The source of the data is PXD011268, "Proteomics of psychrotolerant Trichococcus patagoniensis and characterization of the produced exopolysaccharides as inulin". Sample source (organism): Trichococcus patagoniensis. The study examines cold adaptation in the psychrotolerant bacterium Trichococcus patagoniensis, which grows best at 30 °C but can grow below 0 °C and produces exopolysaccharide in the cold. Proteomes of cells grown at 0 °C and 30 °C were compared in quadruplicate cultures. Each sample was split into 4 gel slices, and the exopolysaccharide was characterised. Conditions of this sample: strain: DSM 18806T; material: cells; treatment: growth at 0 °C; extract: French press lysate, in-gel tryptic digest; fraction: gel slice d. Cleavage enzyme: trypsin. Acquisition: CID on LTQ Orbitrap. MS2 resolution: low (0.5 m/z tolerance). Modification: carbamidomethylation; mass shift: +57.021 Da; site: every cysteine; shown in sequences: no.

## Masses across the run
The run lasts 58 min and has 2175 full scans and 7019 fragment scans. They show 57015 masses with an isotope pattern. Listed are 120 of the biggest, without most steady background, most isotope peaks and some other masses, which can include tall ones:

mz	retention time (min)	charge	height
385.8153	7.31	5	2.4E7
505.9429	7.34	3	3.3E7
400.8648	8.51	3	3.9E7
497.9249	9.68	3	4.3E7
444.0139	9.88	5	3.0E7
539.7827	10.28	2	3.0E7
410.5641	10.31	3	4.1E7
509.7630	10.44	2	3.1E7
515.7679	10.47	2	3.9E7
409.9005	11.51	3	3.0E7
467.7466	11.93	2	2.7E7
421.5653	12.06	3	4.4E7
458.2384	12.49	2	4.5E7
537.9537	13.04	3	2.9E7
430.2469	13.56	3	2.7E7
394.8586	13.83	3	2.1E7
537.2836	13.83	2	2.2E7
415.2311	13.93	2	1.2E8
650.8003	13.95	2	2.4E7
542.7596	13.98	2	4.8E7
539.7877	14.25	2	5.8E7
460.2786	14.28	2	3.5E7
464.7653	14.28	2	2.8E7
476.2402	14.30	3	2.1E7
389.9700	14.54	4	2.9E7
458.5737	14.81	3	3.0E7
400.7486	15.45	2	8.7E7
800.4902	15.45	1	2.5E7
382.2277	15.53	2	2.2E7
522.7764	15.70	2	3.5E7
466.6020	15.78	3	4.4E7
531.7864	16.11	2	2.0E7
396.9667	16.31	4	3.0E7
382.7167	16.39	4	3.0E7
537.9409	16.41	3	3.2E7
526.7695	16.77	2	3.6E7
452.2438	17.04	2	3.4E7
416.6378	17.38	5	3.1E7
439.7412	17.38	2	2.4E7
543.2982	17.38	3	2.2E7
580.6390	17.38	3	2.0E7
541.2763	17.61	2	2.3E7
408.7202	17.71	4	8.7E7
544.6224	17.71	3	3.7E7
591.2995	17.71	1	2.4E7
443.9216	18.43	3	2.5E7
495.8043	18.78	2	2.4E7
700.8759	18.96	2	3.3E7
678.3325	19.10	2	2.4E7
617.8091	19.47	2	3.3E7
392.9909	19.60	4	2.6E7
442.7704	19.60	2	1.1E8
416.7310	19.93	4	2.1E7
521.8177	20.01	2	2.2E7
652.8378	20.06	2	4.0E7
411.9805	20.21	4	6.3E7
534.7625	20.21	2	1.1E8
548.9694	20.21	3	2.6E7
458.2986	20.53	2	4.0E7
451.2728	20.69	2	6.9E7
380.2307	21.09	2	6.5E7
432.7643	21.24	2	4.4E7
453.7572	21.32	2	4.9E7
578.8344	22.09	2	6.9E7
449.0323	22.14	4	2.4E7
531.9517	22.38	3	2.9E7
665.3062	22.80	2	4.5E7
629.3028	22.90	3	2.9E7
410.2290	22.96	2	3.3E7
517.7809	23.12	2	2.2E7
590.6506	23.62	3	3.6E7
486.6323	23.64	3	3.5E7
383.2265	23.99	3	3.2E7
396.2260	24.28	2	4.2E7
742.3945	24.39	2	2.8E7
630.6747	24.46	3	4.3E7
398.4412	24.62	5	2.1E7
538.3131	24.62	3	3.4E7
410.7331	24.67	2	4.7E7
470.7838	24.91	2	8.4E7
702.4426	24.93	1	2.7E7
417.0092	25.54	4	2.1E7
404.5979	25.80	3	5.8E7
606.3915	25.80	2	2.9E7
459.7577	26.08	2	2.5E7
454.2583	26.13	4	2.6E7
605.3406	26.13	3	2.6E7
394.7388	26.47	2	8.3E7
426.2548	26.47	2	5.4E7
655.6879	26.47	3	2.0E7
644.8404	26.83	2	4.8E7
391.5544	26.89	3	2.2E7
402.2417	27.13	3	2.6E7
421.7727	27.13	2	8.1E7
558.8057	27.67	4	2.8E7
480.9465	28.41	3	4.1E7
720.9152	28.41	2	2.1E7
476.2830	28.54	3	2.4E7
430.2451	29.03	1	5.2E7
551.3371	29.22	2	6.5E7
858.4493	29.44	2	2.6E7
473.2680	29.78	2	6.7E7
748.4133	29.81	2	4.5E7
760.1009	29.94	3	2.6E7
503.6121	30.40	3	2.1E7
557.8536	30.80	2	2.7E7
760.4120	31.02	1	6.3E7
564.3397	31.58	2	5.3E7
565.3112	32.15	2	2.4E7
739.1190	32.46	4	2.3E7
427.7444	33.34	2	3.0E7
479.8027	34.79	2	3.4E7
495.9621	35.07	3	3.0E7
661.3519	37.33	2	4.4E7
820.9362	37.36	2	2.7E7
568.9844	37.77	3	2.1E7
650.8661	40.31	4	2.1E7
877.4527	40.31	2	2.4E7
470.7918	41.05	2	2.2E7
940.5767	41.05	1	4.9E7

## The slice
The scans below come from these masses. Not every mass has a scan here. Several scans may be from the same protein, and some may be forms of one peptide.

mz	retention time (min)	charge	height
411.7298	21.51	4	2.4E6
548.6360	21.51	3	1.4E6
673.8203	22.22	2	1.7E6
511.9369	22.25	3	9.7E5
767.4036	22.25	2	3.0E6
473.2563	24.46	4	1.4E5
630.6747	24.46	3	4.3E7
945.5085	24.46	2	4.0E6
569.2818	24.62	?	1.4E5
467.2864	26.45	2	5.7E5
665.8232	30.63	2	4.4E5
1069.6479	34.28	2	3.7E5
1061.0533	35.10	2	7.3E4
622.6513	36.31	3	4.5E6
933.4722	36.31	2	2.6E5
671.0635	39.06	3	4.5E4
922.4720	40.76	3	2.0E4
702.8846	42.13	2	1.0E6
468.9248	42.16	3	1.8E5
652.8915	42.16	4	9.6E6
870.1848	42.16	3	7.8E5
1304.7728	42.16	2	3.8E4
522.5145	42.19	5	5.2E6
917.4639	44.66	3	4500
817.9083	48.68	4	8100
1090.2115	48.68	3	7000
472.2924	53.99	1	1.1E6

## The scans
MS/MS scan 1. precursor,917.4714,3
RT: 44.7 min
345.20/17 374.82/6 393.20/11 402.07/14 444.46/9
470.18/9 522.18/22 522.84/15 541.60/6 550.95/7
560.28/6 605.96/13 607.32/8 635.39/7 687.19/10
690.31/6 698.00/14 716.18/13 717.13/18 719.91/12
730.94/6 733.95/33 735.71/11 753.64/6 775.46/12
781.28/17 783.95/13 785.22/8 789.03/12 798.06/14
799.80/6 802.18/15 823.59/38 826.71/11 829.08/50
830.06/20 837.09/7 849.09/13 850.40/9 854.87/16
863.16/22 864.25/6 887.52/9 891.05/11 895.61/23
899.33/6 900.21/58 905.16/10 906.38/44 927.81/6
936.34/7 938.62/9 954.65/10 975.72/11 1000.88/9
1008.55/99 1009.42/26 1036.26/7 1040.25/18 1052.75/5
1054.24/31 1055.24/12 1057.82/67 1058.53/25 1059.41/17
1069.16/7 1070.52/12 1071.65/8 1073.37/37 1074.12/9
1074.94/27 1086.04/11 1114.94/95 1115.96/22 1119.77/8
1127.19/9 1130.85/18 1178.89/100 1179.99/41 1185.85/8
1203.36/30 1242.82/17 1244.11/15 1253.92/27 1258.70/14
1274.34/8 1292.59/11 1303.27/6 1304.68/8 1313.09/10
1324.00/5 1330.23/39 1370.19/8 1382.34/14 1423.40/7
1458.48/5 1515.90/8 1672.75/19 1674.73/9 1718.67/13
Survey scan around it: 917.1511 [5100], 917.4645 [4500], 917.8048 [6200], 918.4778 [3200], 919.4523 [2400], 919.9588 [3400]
Proposed sequence: YTKEIVPSLMEKFEYSSIMQTPK as its M+1 isotope 0.99
Source protein: Large ribosomal subunit protein uL5 (rplE, A0A2T5IP92)
Identified fragments: y20^2 1178.89; y17^2 1008.55; y19^2 1114.94; y18^2 1057.82; b8-H2O 900.21; y21^3 829.08; y11 1330.23; b18^2 1073.37; b6 733.95; y9 1054.24; b20^2 1203.36; b21^2 1253.92; b4 522.18; y6 717.13; y3 345.20; y21^2 1242.82; b13^3 522.84; b13^2 783.95; b6-H2O or b18^3 716.18; y14 1718.67; y9 M+1 1055.24; y8 891.05; b11-NH3 1274.34; y9-H2O 1036.26; b3-H2O 374.82; y12 1458.48

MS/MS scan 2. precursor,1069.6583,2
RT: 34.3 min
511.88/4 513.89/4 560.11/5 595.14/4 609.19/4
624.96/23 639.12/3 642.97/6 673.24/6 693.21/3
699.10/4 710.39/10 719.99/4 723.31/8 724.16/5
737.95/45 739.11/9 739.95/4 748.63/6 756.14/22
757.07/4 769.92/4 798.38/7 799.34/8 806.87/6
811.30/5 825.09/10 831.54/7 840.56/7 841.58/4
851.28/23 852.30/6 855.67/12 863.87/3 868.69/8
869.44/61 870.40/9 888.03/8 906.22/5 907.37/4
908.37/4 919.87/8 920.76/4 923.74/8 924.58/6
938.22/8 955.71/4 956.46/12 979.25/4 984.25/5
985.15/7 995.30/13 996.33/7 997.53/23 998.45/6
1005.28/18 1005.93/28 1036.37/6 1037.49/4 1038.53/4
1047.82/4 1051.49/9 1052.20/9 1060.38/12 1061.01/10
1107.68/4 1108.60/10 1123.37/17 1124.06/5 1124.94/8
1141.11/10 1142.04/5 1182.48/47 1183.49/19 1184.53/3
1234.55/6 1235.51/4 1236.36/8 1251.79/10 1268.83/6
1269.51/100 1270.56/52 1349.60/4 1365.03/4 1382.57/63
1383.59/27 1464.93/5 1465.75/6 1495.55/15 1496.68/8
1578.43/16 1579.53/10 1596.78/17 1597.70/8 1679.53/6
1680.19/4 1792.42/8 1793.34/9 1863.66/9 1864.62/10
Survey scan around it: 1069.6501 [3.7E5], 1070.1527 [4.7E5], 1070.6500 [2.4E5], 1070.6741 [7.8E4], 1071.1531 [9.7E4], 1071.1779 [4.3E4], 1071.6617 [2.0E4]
Proposed sequence: AVEELTLISGQKPVITLAKK 0.99
Source protein: Large ribosomal subunit protein uL5 (rplE, A0A2T5IP92)
Identified fragments: y12 1269.51; y13 1382.57; y8 869.44; y12 M+1 1270.56; y11 1182.48; b7-H2O 737.95; y13 M+1 1383.59; y9 997.53; b6-H2O 624.96; b8-H2O 851.28; b7 756.14; y11 M+1 1183.49; b11-H2O 1123.37; y15 1596.78; b15 1578.43; y14 1495.55; b10-H2O 995.30; b9 956.46; p-H2O^2 1060.38; y16^2 855.67; b18 M+1 1864.62; b15 M+1 1579.53; y8 M+1 870.40; b18 1863.66; b7-H2O M+1 739.11; y14 M+1 1496.68; b9-H2O 938.22; y17^2 919.87; y15 M+1 1597.70; b10-H2O M+1 996.33; b6 642.97; b14 1465.75; y9 M+1 998.45; b16 1679.53; y6 673.24; y5 560.11; b7 M+1 757.07; b13-NH3 1349.60

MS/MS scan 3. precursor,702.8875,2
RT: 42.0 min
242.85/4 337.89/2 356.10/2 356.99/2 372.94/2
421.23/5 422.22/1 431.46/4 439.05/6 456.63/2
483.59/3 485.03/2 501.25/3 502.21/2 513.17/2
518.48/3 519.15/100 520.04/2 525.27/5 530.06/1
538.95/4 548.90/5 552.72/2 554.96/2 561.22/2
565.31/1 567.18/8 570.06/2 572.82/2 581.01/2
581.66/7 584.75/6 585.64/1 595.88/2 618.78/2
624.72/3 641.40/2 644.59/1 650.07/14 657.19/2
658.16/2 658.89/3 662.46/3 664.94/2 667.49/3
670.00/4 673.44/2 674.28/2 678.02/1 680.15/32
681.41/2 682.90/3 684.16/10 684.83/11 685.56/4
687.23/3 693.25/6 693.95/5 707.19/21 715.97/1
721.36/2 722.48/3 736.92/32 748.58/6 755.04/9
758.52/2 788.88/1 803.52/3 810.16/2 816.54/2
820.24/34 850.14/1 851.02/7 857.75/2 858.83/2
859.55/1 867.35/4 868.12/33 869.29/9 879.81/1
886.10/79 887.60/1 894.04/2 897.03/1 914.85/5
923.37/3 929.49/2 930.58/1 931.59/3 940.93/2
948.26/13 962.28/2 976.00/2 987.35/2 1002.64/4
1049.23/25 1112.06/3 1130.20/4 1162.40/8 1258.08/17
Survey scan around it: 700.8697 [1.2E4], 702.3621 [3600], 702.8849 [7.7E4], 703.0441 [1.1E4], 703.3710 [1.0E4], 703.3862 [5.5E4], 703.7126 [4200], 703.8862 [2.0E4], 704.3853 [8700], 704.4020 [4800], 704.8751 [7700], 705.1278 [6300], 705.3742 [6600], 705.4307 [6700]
Proposed sequence: ELLTQLGMPFQK 0.99
Source protein: Large ribosomal subunit protein uL5 (rplE, A0A2T5IP92)
Identified fragments: y4 519.15; b8 886.10; y7 820.24; b8-H2O 868.12; b6-H2O 680.15; y9 1049.23; y6 707.19; y5 650.07; y8 948.26; b7 755.04; y10 1162.40; b5-H2O 567.18; y10^2 581.66; b4-H2O 439.05; b10 1130.20; b2 242.85; y4 M+1 520.04

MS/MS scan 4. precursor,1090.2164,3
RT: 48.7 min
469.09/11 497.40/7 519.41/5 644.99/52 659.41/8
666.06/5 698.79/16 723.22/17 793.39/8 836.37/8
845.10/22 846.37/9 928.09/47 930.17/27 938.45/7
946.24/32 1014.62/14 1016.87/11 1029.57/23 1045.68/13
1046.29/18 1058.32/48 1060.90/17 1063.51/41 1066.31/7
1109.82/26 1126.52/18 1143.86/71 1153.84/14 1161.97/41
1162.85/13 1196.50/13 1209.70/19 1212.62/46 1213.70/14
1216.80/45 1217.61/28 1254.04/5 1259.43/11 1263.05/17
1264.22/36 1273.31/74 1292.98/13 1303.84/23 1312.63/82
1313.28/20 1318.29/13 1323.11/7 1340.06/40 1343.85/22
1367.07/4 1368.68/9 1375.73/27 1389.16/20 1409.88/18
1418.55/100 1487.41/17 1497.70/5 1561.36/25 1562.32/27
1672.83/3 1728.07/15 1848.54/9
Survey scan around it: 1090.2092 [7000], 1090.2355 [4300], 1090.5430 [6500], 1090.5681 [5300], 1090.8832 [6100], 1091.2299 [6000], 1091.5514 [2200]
Proposed sequence: GM(ox)DIVIVTTANTDEESRELLTQLGM(ox)PFQK 0.99
Source protein: Large ribosomal subunit protein uL5 (rplE, A0A2T5IP92)
Identified fragments: y25^2 1418.55; y23^2 1312.63; b23^2 1273.31; b21-H2O^2 1143.86; b6 644.99; b9-H2O 928.09; y21^2 1212.62; b22^2 1216.80; y20^2 1161.97; b25^2 1375.73; b28^2 1561.36; b8 845.10; y19^2 1126.52; b19^2 1046.29; y6 723.22; y22^2 1263.05; b24-H2O^2 1292.98; b17 1848.54; y7 or y22-H2O^3 836.37; y22-H2O^2 1254.04; y5 666.06; b27^2 1497.70

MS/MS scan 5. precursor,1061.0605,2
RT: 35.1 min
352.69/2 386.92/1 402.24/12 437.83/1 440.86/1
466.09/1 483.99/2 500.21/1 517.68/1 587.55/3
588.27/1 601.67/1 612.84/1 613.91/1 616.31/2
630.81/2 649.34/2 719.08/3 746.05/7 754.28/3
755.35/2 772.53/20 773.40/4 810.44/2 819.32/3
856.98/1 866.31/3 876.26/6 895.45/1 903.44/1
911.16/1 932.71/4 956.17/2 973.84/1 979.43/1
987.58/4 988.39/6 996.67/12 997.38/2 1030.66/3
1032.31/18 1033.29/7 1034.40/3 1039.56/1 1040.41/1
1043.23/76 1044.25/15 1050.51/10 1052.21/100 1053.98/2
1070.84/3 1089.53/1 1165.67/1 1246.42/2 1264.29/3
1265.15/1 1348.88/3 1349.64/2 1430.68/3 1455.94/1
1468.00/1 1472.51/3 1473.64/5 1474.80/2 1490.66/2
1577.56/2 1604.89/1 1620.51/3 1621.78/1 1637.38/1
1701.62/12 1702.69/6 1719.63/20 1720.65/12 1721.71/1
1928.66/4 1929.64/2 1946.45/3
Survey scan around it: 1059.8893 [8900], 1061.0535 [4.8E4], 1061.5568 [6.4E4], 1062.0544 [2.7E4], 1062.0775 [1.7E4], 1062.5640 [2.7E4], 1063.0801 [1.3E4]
Proposed sequence: EQLIFPEVDYDRVDKVR 0.99
Source protein: Large ribosomal subunit protein uL5 (rplE, A0A2T5IP92)
Identified fragments: p-H2O^2 1052.21; b14 1719.63; y6 772.53; b14-H2O 1701.62; b14 M+1 1720.65; y16^2 996.67; y3 402.24; y8 1050.51; y12^2 746.05; y14^2 876.26; y12-NH3 1473.64; y15^2 932.71; y16-H2O^2 987.58; y6 M+1 773.40; y6-H2O 754.28; y13^2 819.32; y5 616.31; y12 1490.66; b4 483.99; y12-NH3 M+1 1474.80

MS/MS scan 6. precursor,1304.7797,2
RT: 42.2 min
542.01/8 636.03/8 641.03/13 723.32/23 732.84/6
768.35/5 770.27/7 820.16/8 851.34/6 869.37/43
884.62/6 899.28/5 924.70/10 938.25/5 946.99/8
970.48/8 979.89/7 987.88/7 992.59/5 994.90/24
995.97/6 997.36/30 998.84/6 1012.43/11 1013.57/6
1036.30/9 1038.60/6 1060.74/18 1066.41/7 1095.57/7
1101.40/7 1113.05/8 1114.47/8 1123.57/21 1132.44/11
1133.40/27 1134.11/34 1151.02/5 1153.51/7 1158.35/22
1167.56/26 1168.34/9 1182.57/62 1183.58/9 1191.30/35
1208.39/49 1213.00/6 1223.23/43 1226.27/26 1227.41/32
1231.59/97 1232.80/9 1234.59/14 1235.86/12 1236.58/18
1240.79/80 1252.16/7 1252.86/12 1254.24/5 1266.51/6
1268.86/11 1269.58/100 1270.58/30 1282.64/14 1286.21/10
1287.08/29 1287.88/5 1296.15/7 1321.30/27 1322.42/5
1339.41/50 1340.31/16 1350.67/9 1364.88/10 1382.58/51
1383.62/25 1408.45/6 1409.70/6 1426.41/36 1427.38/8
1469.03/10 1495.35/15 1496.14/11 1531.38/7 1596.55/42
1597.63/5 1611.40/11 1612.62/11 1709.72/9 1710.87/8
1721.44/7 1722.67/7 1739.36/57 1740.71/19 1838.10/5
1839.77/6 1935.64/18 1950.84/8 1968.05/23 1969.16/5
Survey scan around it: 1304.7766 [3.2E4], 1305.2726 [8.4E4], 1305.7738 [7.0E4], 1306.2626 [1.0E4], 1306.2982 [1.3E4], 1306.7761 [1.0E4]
Relative to scan 2, this peptide measures about 470.24 Da heavier. The peaks in common include scan 2's y8, y9, y11, y12, y13 and y15. Moved by the same mass: scan 2's b7 to 1226.27 (b11 here), b9 to 1426.41 (b13 here), b14 to 1935.64 (b18 here).
Proposed sequence: NLDKAVEELTLISGQKPVITLAKK 0.99
Source protein: Large ribosomal subunit protein uL5 (rplE, A0A2T5IP92)
Identified fragments: y12 1269.58; b23^2 1231.59; y11 1182.57; y13 1382.58; b12 1339.41; b11-H2O 1208.39; y8 869.37; y15 1596.55; b13 1426.41; y22^2 1191.30; y21^2 1134.11; y12 M+1 1270.58; y9 997.36; b22^2 1167.56; b11 1226.27; y13 M+1 1383.62; y18 1968.05; b18 1935.64; b12 M+1 1340.31; b6 641.03; b15 1611.40; b9 1012.43; y11 M+1 1183.58; y16 1709.72; y18-NH3 1950.84; b5 542.01; b13 M+1 1427.38; y16 M+1 1710.87; b7 770.27; y8-H2O 851.34; b9 M+1 1013.57; b13-H2O 1408.45; y18 M+1 1969.16; y15 M+1 1597.63; b8 899.28

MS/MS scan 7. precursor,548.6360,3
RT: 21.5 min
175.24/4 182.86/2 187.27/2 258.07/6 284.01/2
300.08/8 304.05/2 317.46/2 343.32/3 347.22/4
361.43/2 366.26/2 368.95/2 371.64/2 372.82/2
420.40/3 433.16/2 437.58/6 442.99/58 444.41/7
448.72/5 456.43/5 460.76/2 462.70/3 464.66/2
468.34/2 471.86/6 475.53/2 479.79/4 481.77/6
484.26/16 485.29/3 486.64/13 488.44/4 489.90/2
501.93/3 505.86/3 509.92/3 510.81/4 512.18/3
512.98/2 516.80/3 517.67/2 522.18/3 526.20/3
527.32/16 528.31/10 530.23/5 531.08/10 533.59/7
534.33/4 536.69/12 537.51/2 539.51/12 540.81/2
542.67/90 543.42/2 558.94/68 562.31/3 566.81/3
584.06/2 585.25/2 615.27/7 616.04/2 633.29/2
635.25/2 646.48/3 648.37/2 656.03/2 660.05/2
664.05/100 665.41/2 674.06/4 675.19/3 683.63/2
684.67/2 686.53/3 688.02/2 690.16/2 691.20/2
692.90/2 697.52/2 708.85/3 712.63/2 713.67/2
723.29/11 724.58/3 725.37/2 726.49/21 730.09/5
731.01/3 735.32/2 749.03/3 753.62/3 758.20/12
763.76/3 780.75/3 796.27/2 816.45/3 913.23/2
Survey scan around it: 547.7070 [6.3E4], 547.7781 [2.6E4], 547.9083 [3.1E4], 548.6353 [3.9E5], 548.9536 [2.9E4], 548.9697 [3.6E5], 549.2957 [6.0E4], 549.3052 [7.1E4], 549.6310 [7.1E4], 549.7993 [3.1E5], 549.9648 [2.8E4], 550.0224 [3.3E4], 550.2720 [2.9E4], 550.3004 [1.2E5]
Proposed sequence: EGMPIGTKVTLRGER 0.98
Source protein: Large ribosomal subunit protein uL5 (rplE, A0A2T5IP92)
Identified fragments: y12^2 664.05; p-H2O^3 542.67; y10^2 558.94; y12^3 442.99; b14-H2O^2 726.49; y13^3 486.64; y14^2 758.20; y1 175.24

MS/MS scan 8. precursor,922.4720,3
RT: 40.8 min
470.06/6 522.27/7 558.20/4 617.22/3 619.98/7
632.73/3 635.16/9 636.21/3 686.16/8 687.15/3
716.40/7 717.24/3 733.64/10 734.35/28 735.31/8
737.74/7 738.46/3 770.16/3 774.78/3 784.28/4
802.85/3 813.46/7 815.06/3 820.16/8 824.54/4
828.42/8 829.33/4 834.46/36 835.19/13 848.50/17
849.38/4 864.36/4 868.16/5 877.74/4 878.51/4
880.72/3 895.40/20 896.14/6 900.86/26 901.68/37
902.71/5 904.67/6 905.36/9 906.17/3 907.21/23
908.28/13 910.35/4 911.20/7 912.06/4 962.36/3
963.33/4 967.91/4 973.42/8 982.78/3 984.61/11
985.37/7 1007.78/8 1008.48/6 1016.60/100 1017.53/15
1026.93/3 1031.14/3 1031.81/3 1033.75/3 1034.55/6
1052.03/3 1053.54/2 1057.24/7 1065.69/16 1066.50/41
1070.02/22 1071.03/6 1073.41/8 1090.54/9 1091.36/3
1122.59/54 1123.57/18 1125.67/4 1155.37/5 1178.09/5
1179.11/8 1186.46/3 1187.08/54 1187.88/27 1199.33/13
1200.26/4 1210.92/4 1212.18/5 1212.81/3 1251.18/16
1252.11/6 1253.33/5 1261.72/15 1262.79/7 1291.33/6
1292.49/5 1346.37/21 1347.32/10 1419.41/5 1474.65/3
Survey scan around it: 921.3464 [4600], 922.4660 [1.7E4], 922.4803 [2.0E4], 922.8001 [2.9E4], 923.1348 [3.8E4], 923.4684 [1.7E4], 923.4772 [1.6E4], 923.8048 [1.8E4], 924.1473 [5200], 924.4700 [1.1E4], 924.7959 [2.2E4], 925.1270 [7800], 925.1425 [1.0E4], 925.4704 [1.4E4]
Proposed sequence: YTKEIVPSLMEKFEYSSIM(ox)QTPK 0.99
Source protein: Large ribosomal subunit protein uL5 (rplE, A0A2T5IP92)
Identified fragments: y17^2 1016.60; y20^2 1187.08; y19^2 1122.59; y18^2 1066.50; y21^3 834.46; b6 734.35; y8 907.21; y11 1346.37; b14^2 848.50; y21^2 1251.18; b21^2 1261.72; y8 M+1 908.28; y10 1199.33; y11 M+1 1347.32; b5 635.16; b18^2 1073.41; y7 820.16; b6 M+1 735.31; y12^2 737.74; b11 1291.33; b11 M+1 1292.49; b12 1419.41; y10 M+1 1200.26; y16^2 967.91; y12 1474.65; b5 M+1 636.21

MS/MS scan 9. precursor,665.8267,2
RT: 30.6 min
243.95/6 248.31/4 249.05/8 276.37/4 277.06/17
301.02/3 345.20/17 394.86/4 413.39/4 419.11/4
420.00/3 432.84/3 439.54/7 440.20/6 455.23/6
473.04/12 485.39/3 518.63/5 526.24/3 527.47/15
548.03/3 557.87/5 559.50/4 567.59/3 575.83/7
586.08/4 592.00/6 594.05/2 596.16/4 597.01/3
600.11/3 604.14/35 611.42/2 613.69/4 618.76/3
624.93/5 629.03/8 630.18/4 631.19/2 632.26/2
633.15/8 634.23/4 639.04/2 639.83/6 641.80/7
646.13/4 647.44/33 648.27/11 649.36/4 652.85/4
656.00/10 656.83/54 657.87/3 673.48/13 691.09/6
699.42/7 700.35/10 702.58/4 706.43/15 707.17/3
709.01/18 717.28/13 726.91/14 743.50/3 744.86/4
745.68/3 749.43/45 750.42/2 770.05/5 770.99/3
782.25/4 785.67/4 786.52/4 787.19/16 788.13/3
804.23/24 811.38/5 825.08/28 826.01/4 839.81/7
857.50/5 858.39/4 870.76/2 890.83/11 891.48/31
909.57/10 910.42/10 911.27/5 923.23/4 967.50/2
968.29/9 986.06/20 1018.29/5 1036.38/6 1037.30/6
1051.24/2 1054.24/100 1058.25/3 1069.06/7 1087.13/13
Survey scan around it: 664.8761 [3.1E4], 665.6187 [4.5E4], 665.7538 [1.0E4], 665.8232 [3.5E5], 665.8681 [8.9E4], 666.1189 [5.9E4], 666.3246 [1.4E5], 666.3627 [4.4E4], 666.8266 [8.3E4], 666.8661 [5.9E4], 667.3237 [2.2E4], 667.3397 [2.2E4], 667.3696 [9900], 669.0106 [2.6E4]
Proposed sequence: FEYSSIMQTPK 0.99
Source protein: Large ribosomal subunit protein uL5 (rplE, A0A2T5IP92)
Identified fragments: y9 1054.24; p-H2O^2 656.83; y5 604.14; y8 891.48; y7 804.23; b8 986.06; b6-H2O 709.01; b2 277.06; y3 345.20; y7-NH3 787.19; b6 726.91; b9 1087.13; y6 717.28; y4 473.04; b8-H2O 968.29; a2 249.05; y2 243.95; y9-H2O 1036.38; b5-H2O 596.16; y7-NH3 M+1 788.13

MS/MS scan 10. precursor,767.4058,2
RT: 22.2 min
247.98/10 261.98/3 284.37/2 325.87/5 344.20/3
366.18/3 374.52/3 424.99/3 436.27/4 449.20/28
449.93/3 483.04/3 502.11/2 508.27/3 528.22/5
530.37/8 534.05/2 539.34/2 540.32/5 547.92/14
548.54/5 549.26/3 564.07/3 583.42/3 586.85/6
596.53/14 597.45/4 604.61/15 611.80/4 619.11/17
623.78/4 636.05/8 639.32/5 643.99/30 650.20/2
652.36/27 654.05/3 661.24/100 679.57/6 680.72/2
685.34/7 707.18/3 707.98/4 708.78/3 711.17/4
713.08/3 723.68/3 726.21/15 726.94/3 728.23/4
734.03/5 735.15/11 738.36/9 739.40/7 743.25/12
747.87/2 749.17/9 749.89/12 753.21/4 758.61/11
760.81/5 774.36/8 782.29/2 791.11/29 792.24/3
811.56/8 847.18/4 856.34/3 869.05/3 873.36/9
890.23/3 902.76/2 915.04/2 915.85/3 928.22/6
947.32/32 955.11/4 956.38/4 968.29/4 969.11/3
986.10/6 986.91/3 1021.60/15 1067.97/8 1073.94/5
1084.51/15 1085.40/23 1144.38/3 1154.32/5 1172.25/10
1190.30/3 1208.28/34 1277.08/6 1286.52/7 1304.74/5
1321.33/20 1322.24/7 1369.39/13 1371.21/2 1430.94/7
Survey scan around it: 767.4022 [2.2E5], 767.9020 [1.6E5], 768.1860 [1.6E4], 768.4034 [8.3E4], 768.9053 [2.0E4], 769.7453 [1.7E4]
Proposed sequence: IVINM(ox)GVGDAVSNTK 0.99
Source protein: Large ribosomal subunit protein uL5 (rplE, A0A2T5IP92)
Identified fragments: y13^2 661.24; y12 1208.28; y10 947.32; b6 643.99; y8 791.11; y4 449.20; y13-H2O^2 652.36; b11 1085.40; y13 1321.33; y6 619.11; b7-NH3 726.21; y12^2 604.61; y5 547.92; b14-H2O 1369.39; b7 743.25; b12 1172.25; y2 247.98; b13 1286.52; y13 M+1 1322.24; b12-H2O 1154.32; y7 734.03; b3 325.87; b10-H2O 968.29; y12-H2O 1190.30; y9 890.23; y8 M+1 792.24; b8-H2O 782.29

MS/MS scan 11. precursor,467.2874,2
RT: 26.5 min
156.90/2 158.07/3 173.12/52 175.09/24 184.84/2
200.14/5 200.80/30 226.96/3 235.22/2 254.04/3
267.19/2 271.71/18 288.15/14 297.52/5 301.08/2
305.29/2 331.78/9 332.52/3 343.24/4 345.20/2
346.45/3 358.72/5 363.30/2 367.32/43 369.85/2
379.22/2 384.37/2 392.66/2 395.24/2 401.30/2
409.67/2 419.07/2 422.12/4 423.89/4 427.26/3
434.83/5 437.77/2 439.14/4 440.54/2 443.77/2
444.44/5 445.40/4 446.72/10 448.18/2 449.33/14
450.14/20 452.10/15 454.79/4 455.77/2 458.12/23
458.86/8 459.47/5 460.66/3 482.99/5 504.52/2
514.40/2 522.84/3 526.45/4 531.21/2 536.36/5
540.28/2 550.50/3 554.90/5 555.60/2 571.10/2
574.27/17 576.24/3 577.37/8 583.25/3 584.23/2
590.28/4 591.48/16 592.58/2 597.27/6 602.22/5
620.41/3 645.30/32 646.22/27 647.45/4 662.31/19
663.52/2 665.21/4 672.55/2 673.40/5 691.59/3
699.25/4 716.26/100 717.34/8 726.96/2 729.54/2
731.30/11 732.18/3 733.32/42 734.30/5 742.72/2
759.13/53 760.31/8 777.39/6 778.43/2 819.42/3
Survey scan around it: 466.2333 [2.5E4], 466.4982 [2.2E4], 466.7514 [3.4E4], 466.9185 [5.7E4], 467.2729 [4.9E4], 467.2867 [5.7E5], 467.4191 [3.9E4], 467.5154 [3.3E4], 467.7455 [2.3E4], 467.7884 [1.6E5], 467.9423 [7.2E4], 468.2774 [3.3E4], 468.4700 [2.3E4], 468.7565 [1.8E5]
Proposed sequence: SIAAFRLR 0.99
Source protein: Large ribosomal subunit protein uL5 (rplE, A0A2T5IP92)
Identified fragments: y6-NH3 716.26; b7 759.13; a2 173.12; y6^2 367.32; y6 733.32; y5-NH3 645.30; b2 200.80; y1 175.09; p-H2O^2 458.12; y5 662.31; y4-NH3 574.27; y4 591.48; y2 288.15; a7 731.30; y5^2 331.78; y6-NH3 M+1 717.34; b7 M+1 760.31; y6 M+1 734.30; b3-H2O 254.04; y4 M+1 592.58

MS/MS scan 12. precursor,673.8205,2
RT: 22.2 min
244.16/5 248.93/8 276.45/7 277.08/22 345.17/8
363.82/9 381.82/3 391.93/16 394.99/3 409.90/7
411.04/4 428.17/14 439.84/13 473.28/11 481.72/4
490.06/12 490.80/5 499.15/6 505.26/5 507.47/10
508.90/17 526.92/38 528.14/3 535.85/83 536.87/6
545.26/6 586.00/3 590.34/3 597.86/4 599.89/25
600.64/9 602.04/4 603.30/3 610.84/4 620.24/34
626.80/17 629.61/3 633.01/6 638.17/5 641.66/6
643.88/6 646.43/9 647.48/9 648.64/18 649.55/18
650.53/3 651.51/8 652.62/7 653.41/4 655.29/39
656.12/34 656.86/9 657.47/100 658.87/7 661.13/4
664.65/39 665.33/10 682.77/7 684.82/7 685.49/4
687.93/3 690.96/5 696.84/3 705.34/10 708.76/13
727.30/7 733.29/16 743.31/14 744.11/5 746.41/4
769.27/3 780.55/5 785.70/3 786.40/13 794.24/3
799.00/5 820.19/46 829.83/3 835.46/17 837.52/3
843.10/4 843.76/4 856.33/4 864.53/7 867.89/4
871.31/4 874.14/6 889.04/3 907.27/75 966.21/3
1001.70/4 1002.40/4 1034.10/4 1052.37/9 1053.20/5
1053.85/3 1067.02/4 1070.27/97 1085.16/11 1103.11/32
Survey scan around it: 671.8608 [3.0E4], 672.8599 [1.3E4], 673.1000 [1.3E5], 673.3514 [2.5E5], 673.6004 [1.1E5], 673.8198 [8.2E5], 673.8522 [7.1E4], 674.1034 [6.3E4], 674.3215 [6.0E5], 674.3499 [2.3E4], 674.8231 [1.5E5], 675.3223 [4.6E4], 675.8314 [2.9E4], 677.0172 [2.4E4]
Relative to scan 9, this peptide measures about 15.99 Da heavier. Recurring here: scan 9's b2, y3 and y4. Shifted by that mass: that scan's b9 to 1103.11, y5 to 620.24, y6 to 733.29, y7 to 820.19, y8 to 907.27.
Proposed sequence: FEYSSIM(ox)QTPK 0.99
Source protein: Large ribosomal subunit protein uL5 (rplE, A0A2T5IP92)
Identified fragments: y9 1070.27; y9^2 535.85; y8 907.27; y7 820.19; p-H2O^2 664.65; b4 526.92; y5 620.24; b9 1103.11; b2 277.08; b4-H2O 508.90; y6 733.29; b3 439.84; b9-H2O 1085.16; y4 473.28; y9-H2O 1052.37; a2 248.93; y3 345.17; b7 874.14; y5-H2O 602.04

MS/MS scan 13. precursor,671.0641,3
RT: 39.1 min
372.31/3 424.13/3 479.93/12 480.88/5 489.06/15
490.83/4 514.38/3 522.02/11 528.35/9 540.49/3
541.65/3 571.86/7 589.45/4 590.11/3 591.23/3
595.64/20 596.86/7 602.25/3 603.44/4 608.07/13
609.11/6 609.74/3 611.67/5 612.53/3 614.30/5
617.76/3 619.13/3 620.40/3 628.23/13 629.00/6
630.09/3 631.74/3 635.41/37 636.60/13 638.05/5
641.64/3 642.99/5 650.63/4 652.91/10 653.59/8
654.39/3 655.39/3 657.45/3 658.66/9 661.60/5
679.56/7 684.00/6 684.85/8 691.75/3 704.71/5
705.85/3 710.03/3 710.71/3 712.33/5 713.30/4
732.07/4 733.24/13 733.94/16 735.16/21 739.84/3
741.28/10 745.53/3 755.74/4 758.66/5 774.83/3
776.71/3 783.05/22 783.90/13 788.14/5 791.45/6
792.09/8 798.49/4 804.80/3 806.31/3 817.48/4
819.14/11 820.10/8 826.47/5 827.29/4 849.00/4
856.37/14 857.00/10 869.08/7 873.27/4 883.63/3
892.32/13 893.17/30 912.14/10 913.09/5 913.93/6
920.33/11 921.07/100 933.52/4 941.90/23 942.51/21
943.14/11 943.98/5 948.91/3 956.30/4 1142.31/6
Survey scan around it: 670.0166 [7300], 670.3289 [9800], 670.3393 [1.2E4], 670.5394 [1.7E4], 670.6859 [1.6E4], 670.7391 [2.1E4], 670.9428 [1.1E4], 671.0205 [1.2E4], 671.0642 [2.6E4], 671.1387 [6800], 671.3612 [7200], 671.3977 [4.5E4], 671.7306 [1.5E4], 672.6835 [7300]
Proposed sequence: AVEELTLISGQ(deam)KPVITLAK 0.80 or anything else 0.20
Source protein: Large ribosomal subunit protein uL5 (rplE, A0A2T5IP92), if the peptide is right
Identified fragments: y17^2 921.07; b12^2 635.41; y15-H2O^2 783.05; b14^2 733.94; y16^2 856.37; y12^2 628.23; y7 741.28; y17-H2O^2 912.14; y10^2 or y5-NH3 528.35

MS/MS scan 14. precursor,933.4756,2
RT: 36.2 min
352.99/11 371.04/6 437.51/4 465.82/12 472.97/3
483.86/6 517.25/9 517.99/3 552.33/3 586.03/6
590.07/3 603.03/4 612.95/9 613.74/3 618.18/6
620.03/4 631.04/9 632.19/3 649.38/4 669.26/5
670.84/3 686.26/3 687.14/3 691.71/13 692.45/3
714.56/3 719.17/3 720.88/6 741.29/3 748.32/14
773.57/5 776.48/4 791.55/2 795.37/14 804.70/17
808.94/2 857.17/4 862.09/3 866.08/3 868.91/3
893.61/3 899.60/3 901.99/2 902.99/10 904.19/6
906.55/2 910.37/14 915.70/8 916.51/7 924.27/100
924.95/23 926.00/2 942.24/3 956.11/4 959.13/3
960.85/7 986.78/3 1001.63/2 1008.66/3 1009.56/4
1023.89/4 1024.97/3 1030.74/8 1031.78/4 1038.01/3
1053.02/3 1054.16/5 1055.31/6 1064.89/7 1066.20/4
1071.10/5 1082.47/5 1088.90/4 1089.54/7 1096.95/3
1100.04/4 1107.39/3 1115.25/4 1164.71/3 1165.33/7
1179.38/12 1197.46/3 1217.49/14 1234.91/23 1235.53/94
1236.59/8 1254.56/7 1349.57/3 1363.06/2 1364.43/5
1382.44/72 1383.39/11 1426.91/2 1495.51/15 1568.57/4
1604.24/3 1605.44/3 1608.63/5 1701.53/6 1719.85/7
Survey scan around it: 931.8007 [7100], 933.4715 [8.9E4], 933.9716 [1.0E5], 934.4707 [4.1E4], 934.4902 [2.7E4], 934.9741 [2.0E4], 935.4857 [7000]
Relative to scan 5, this peptide measures about 255.17 Da lighter. Shifted by that mass, divided by the ion's charge: that scan's y6 to 517.25 (y4 here), y8 to 795.37 (y6 here), y12 to 1235.53 (y10 here), y13^2 to 691.71 (y11^2 here), y14^2 to 748.32 (y12^2 here).
Proposed sequence: EQLIFPEVDYDRVDK 0.99
Source protein: Large ribosomal subunit protein uL5 (rplE, A0A2T5IP92)
Identified fragments: p-H2O^2 924.27; y10 1235.53; y11 1382.44; y13^2 804.70; y12 1495.51; y6 795.37; y12^2 748.32; y7 910.37; b10-NH3 or y10-H2O 1217.49; y11^2 691.71; y11 M+1 1383.39; b3-H2O 352.99; b5 631.04; y4 517.25; y10 M+1 1236.59; b3 371.04; y13 1608.63; y8 1009.56; b11 1349.57

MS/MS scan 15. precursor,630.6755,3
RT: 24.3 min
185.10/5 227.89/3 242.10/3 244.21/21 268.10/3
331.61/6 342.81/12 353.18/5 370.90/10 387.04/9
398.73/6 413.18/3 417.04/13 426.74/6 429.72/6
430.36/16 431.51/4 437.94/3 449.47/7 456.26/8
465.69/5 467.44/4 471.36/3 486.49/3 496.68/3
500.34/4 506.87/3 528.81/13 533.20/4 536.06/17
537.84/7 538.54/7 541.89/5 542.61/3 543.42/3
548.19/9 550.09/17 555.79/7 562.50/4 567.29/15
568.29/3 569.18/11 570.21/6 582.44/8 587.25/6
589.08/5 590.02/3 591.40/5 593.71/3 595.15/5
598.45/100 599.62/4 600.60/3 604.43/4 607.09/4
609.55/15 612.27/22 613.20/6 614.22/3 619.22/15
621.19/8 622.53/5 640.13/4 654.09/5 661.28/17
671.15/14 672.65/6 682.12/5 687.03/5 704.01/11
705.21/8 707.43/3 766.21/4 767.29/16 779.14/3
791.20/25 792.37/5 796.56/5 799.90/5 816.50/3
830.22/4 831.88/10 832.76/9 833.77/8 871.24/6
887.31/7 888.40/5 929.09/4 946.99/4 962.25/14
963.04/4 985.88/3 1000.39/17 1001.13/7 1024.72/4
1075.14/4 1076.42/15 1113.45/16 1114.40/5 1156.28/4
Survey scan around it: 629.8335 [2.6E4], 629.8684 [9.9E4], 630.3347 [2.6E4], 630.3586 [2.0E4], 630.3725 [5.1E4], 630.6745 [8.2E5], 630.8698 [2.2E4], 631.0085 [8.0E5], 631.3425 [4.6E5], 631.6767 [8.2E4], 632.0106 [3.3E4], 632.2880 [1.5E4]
Compared with scan 10, this peptide measures about 356.21 Da heavier. The peaks in common include scan 10's y5, y6, y8 and y13^2. Moved by the same mass: that scan's b6 to 1000.39 (b9 here).
Proposed sequence: IDKIVINM(ox)GVGDAVSNTK 0.99
Source protein: Large ribosomal subunit protein uL5 (rplE, A0A2T5IP92)
Identified fragments: y8 791.20; b9 1000.39; y13^2 661.28; b10^2 550.09; y15^2 767.29; y6 619.22; y11-H2O 1076.42; b5 569.18; y16^2 831.88; y5 548.19; y8 M+1 792.37

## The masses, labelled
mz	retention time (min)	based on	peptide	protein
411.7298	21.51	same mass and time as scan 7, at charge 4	EGMPIGTKVTLRGER	rplE
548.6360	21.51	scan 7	EGMPIGTKVTLRGER	rplE
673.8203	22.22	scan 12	FEYSSIM(ox)QTPK	rplE
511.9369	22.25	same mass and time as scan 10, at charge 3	IVINM(ox)GVGDAVSNTK	rplE
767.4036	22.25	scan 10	IVINM(ox)GVGDAVSNTK	rplE
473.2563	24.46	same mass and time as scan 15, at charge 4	IDKIVINM(ox)GVGDAVSNTK	rplE
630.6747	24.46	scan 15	IDKIVINM(ox)GVGDAVSNTK	rplE
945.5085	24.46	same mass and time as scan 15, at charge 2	IDKIVINM(ox)GVGDAVSNTK	rplE
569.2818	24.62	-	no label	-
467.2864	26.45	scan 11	SIAAFRLR	rplE
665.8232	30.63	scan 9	FEYSSIMQTPK	rplE
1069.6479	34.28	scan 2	AVEELTLISGQKPVITLAKK	rplE
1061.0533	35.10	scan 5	EQLIFPEVDYDRVDKVR	rplE
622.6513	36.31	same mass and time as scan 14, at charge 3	EQLIFPEVDYDRVDK	rplE
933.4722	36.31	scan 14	EQLIFPEVDYDRVDK	rplE
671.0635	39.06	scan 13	AVEELTLISGQ(deam)KPVITLAK (uncertain)	rplE, if the peptide is right
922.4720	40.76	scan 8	YTKEIVPSLMEKFEYSSIM(ox)QTPK	rplE
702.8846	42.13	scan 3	ELLTQLGMPFQK	rplE
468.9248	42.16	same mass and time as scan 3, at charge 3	ELLTQLGMPFQK	rplE
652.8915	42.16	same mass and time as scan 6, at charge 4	NLDKAVEELTLISGQKPVITLAKK	rplE
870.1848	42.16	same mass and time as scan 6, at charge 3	NLDKAVEELTLISGQKPVITLAKK	rplE
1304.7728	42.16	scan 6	NLDKAVEELTLISGQKPVITLAKK	rplE
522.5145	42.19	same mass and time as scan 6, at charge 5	NLDKAVEELTLISGQKPVITLAKK	rplE
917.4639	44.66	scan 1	YTKEIVPSLMEKFEYSSIMQTPK as its M+1 isotope	rplE
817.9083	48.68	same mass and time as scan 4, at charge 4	GM(ox)DIVIVTTANTDEESRELLTQLGM(ox)PFQK	rplE
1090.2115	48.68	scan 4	GM(ox)DIVIVTTANTDEESRELLTQLGM(ox)PFQK	rplE
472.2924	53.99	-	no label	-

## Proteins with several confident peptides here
- Scans 1, 2, 3, 4, 5, 6, 7, 8, 9, 10, 11, 12, 14 and 15: 12 peptides of Large ribosomal subunit protein uL5 (rplE, A0A2T5IP92). These scans cover residues 8-95 and 134-179 of its 179 residues. Scan 13 may belong here too.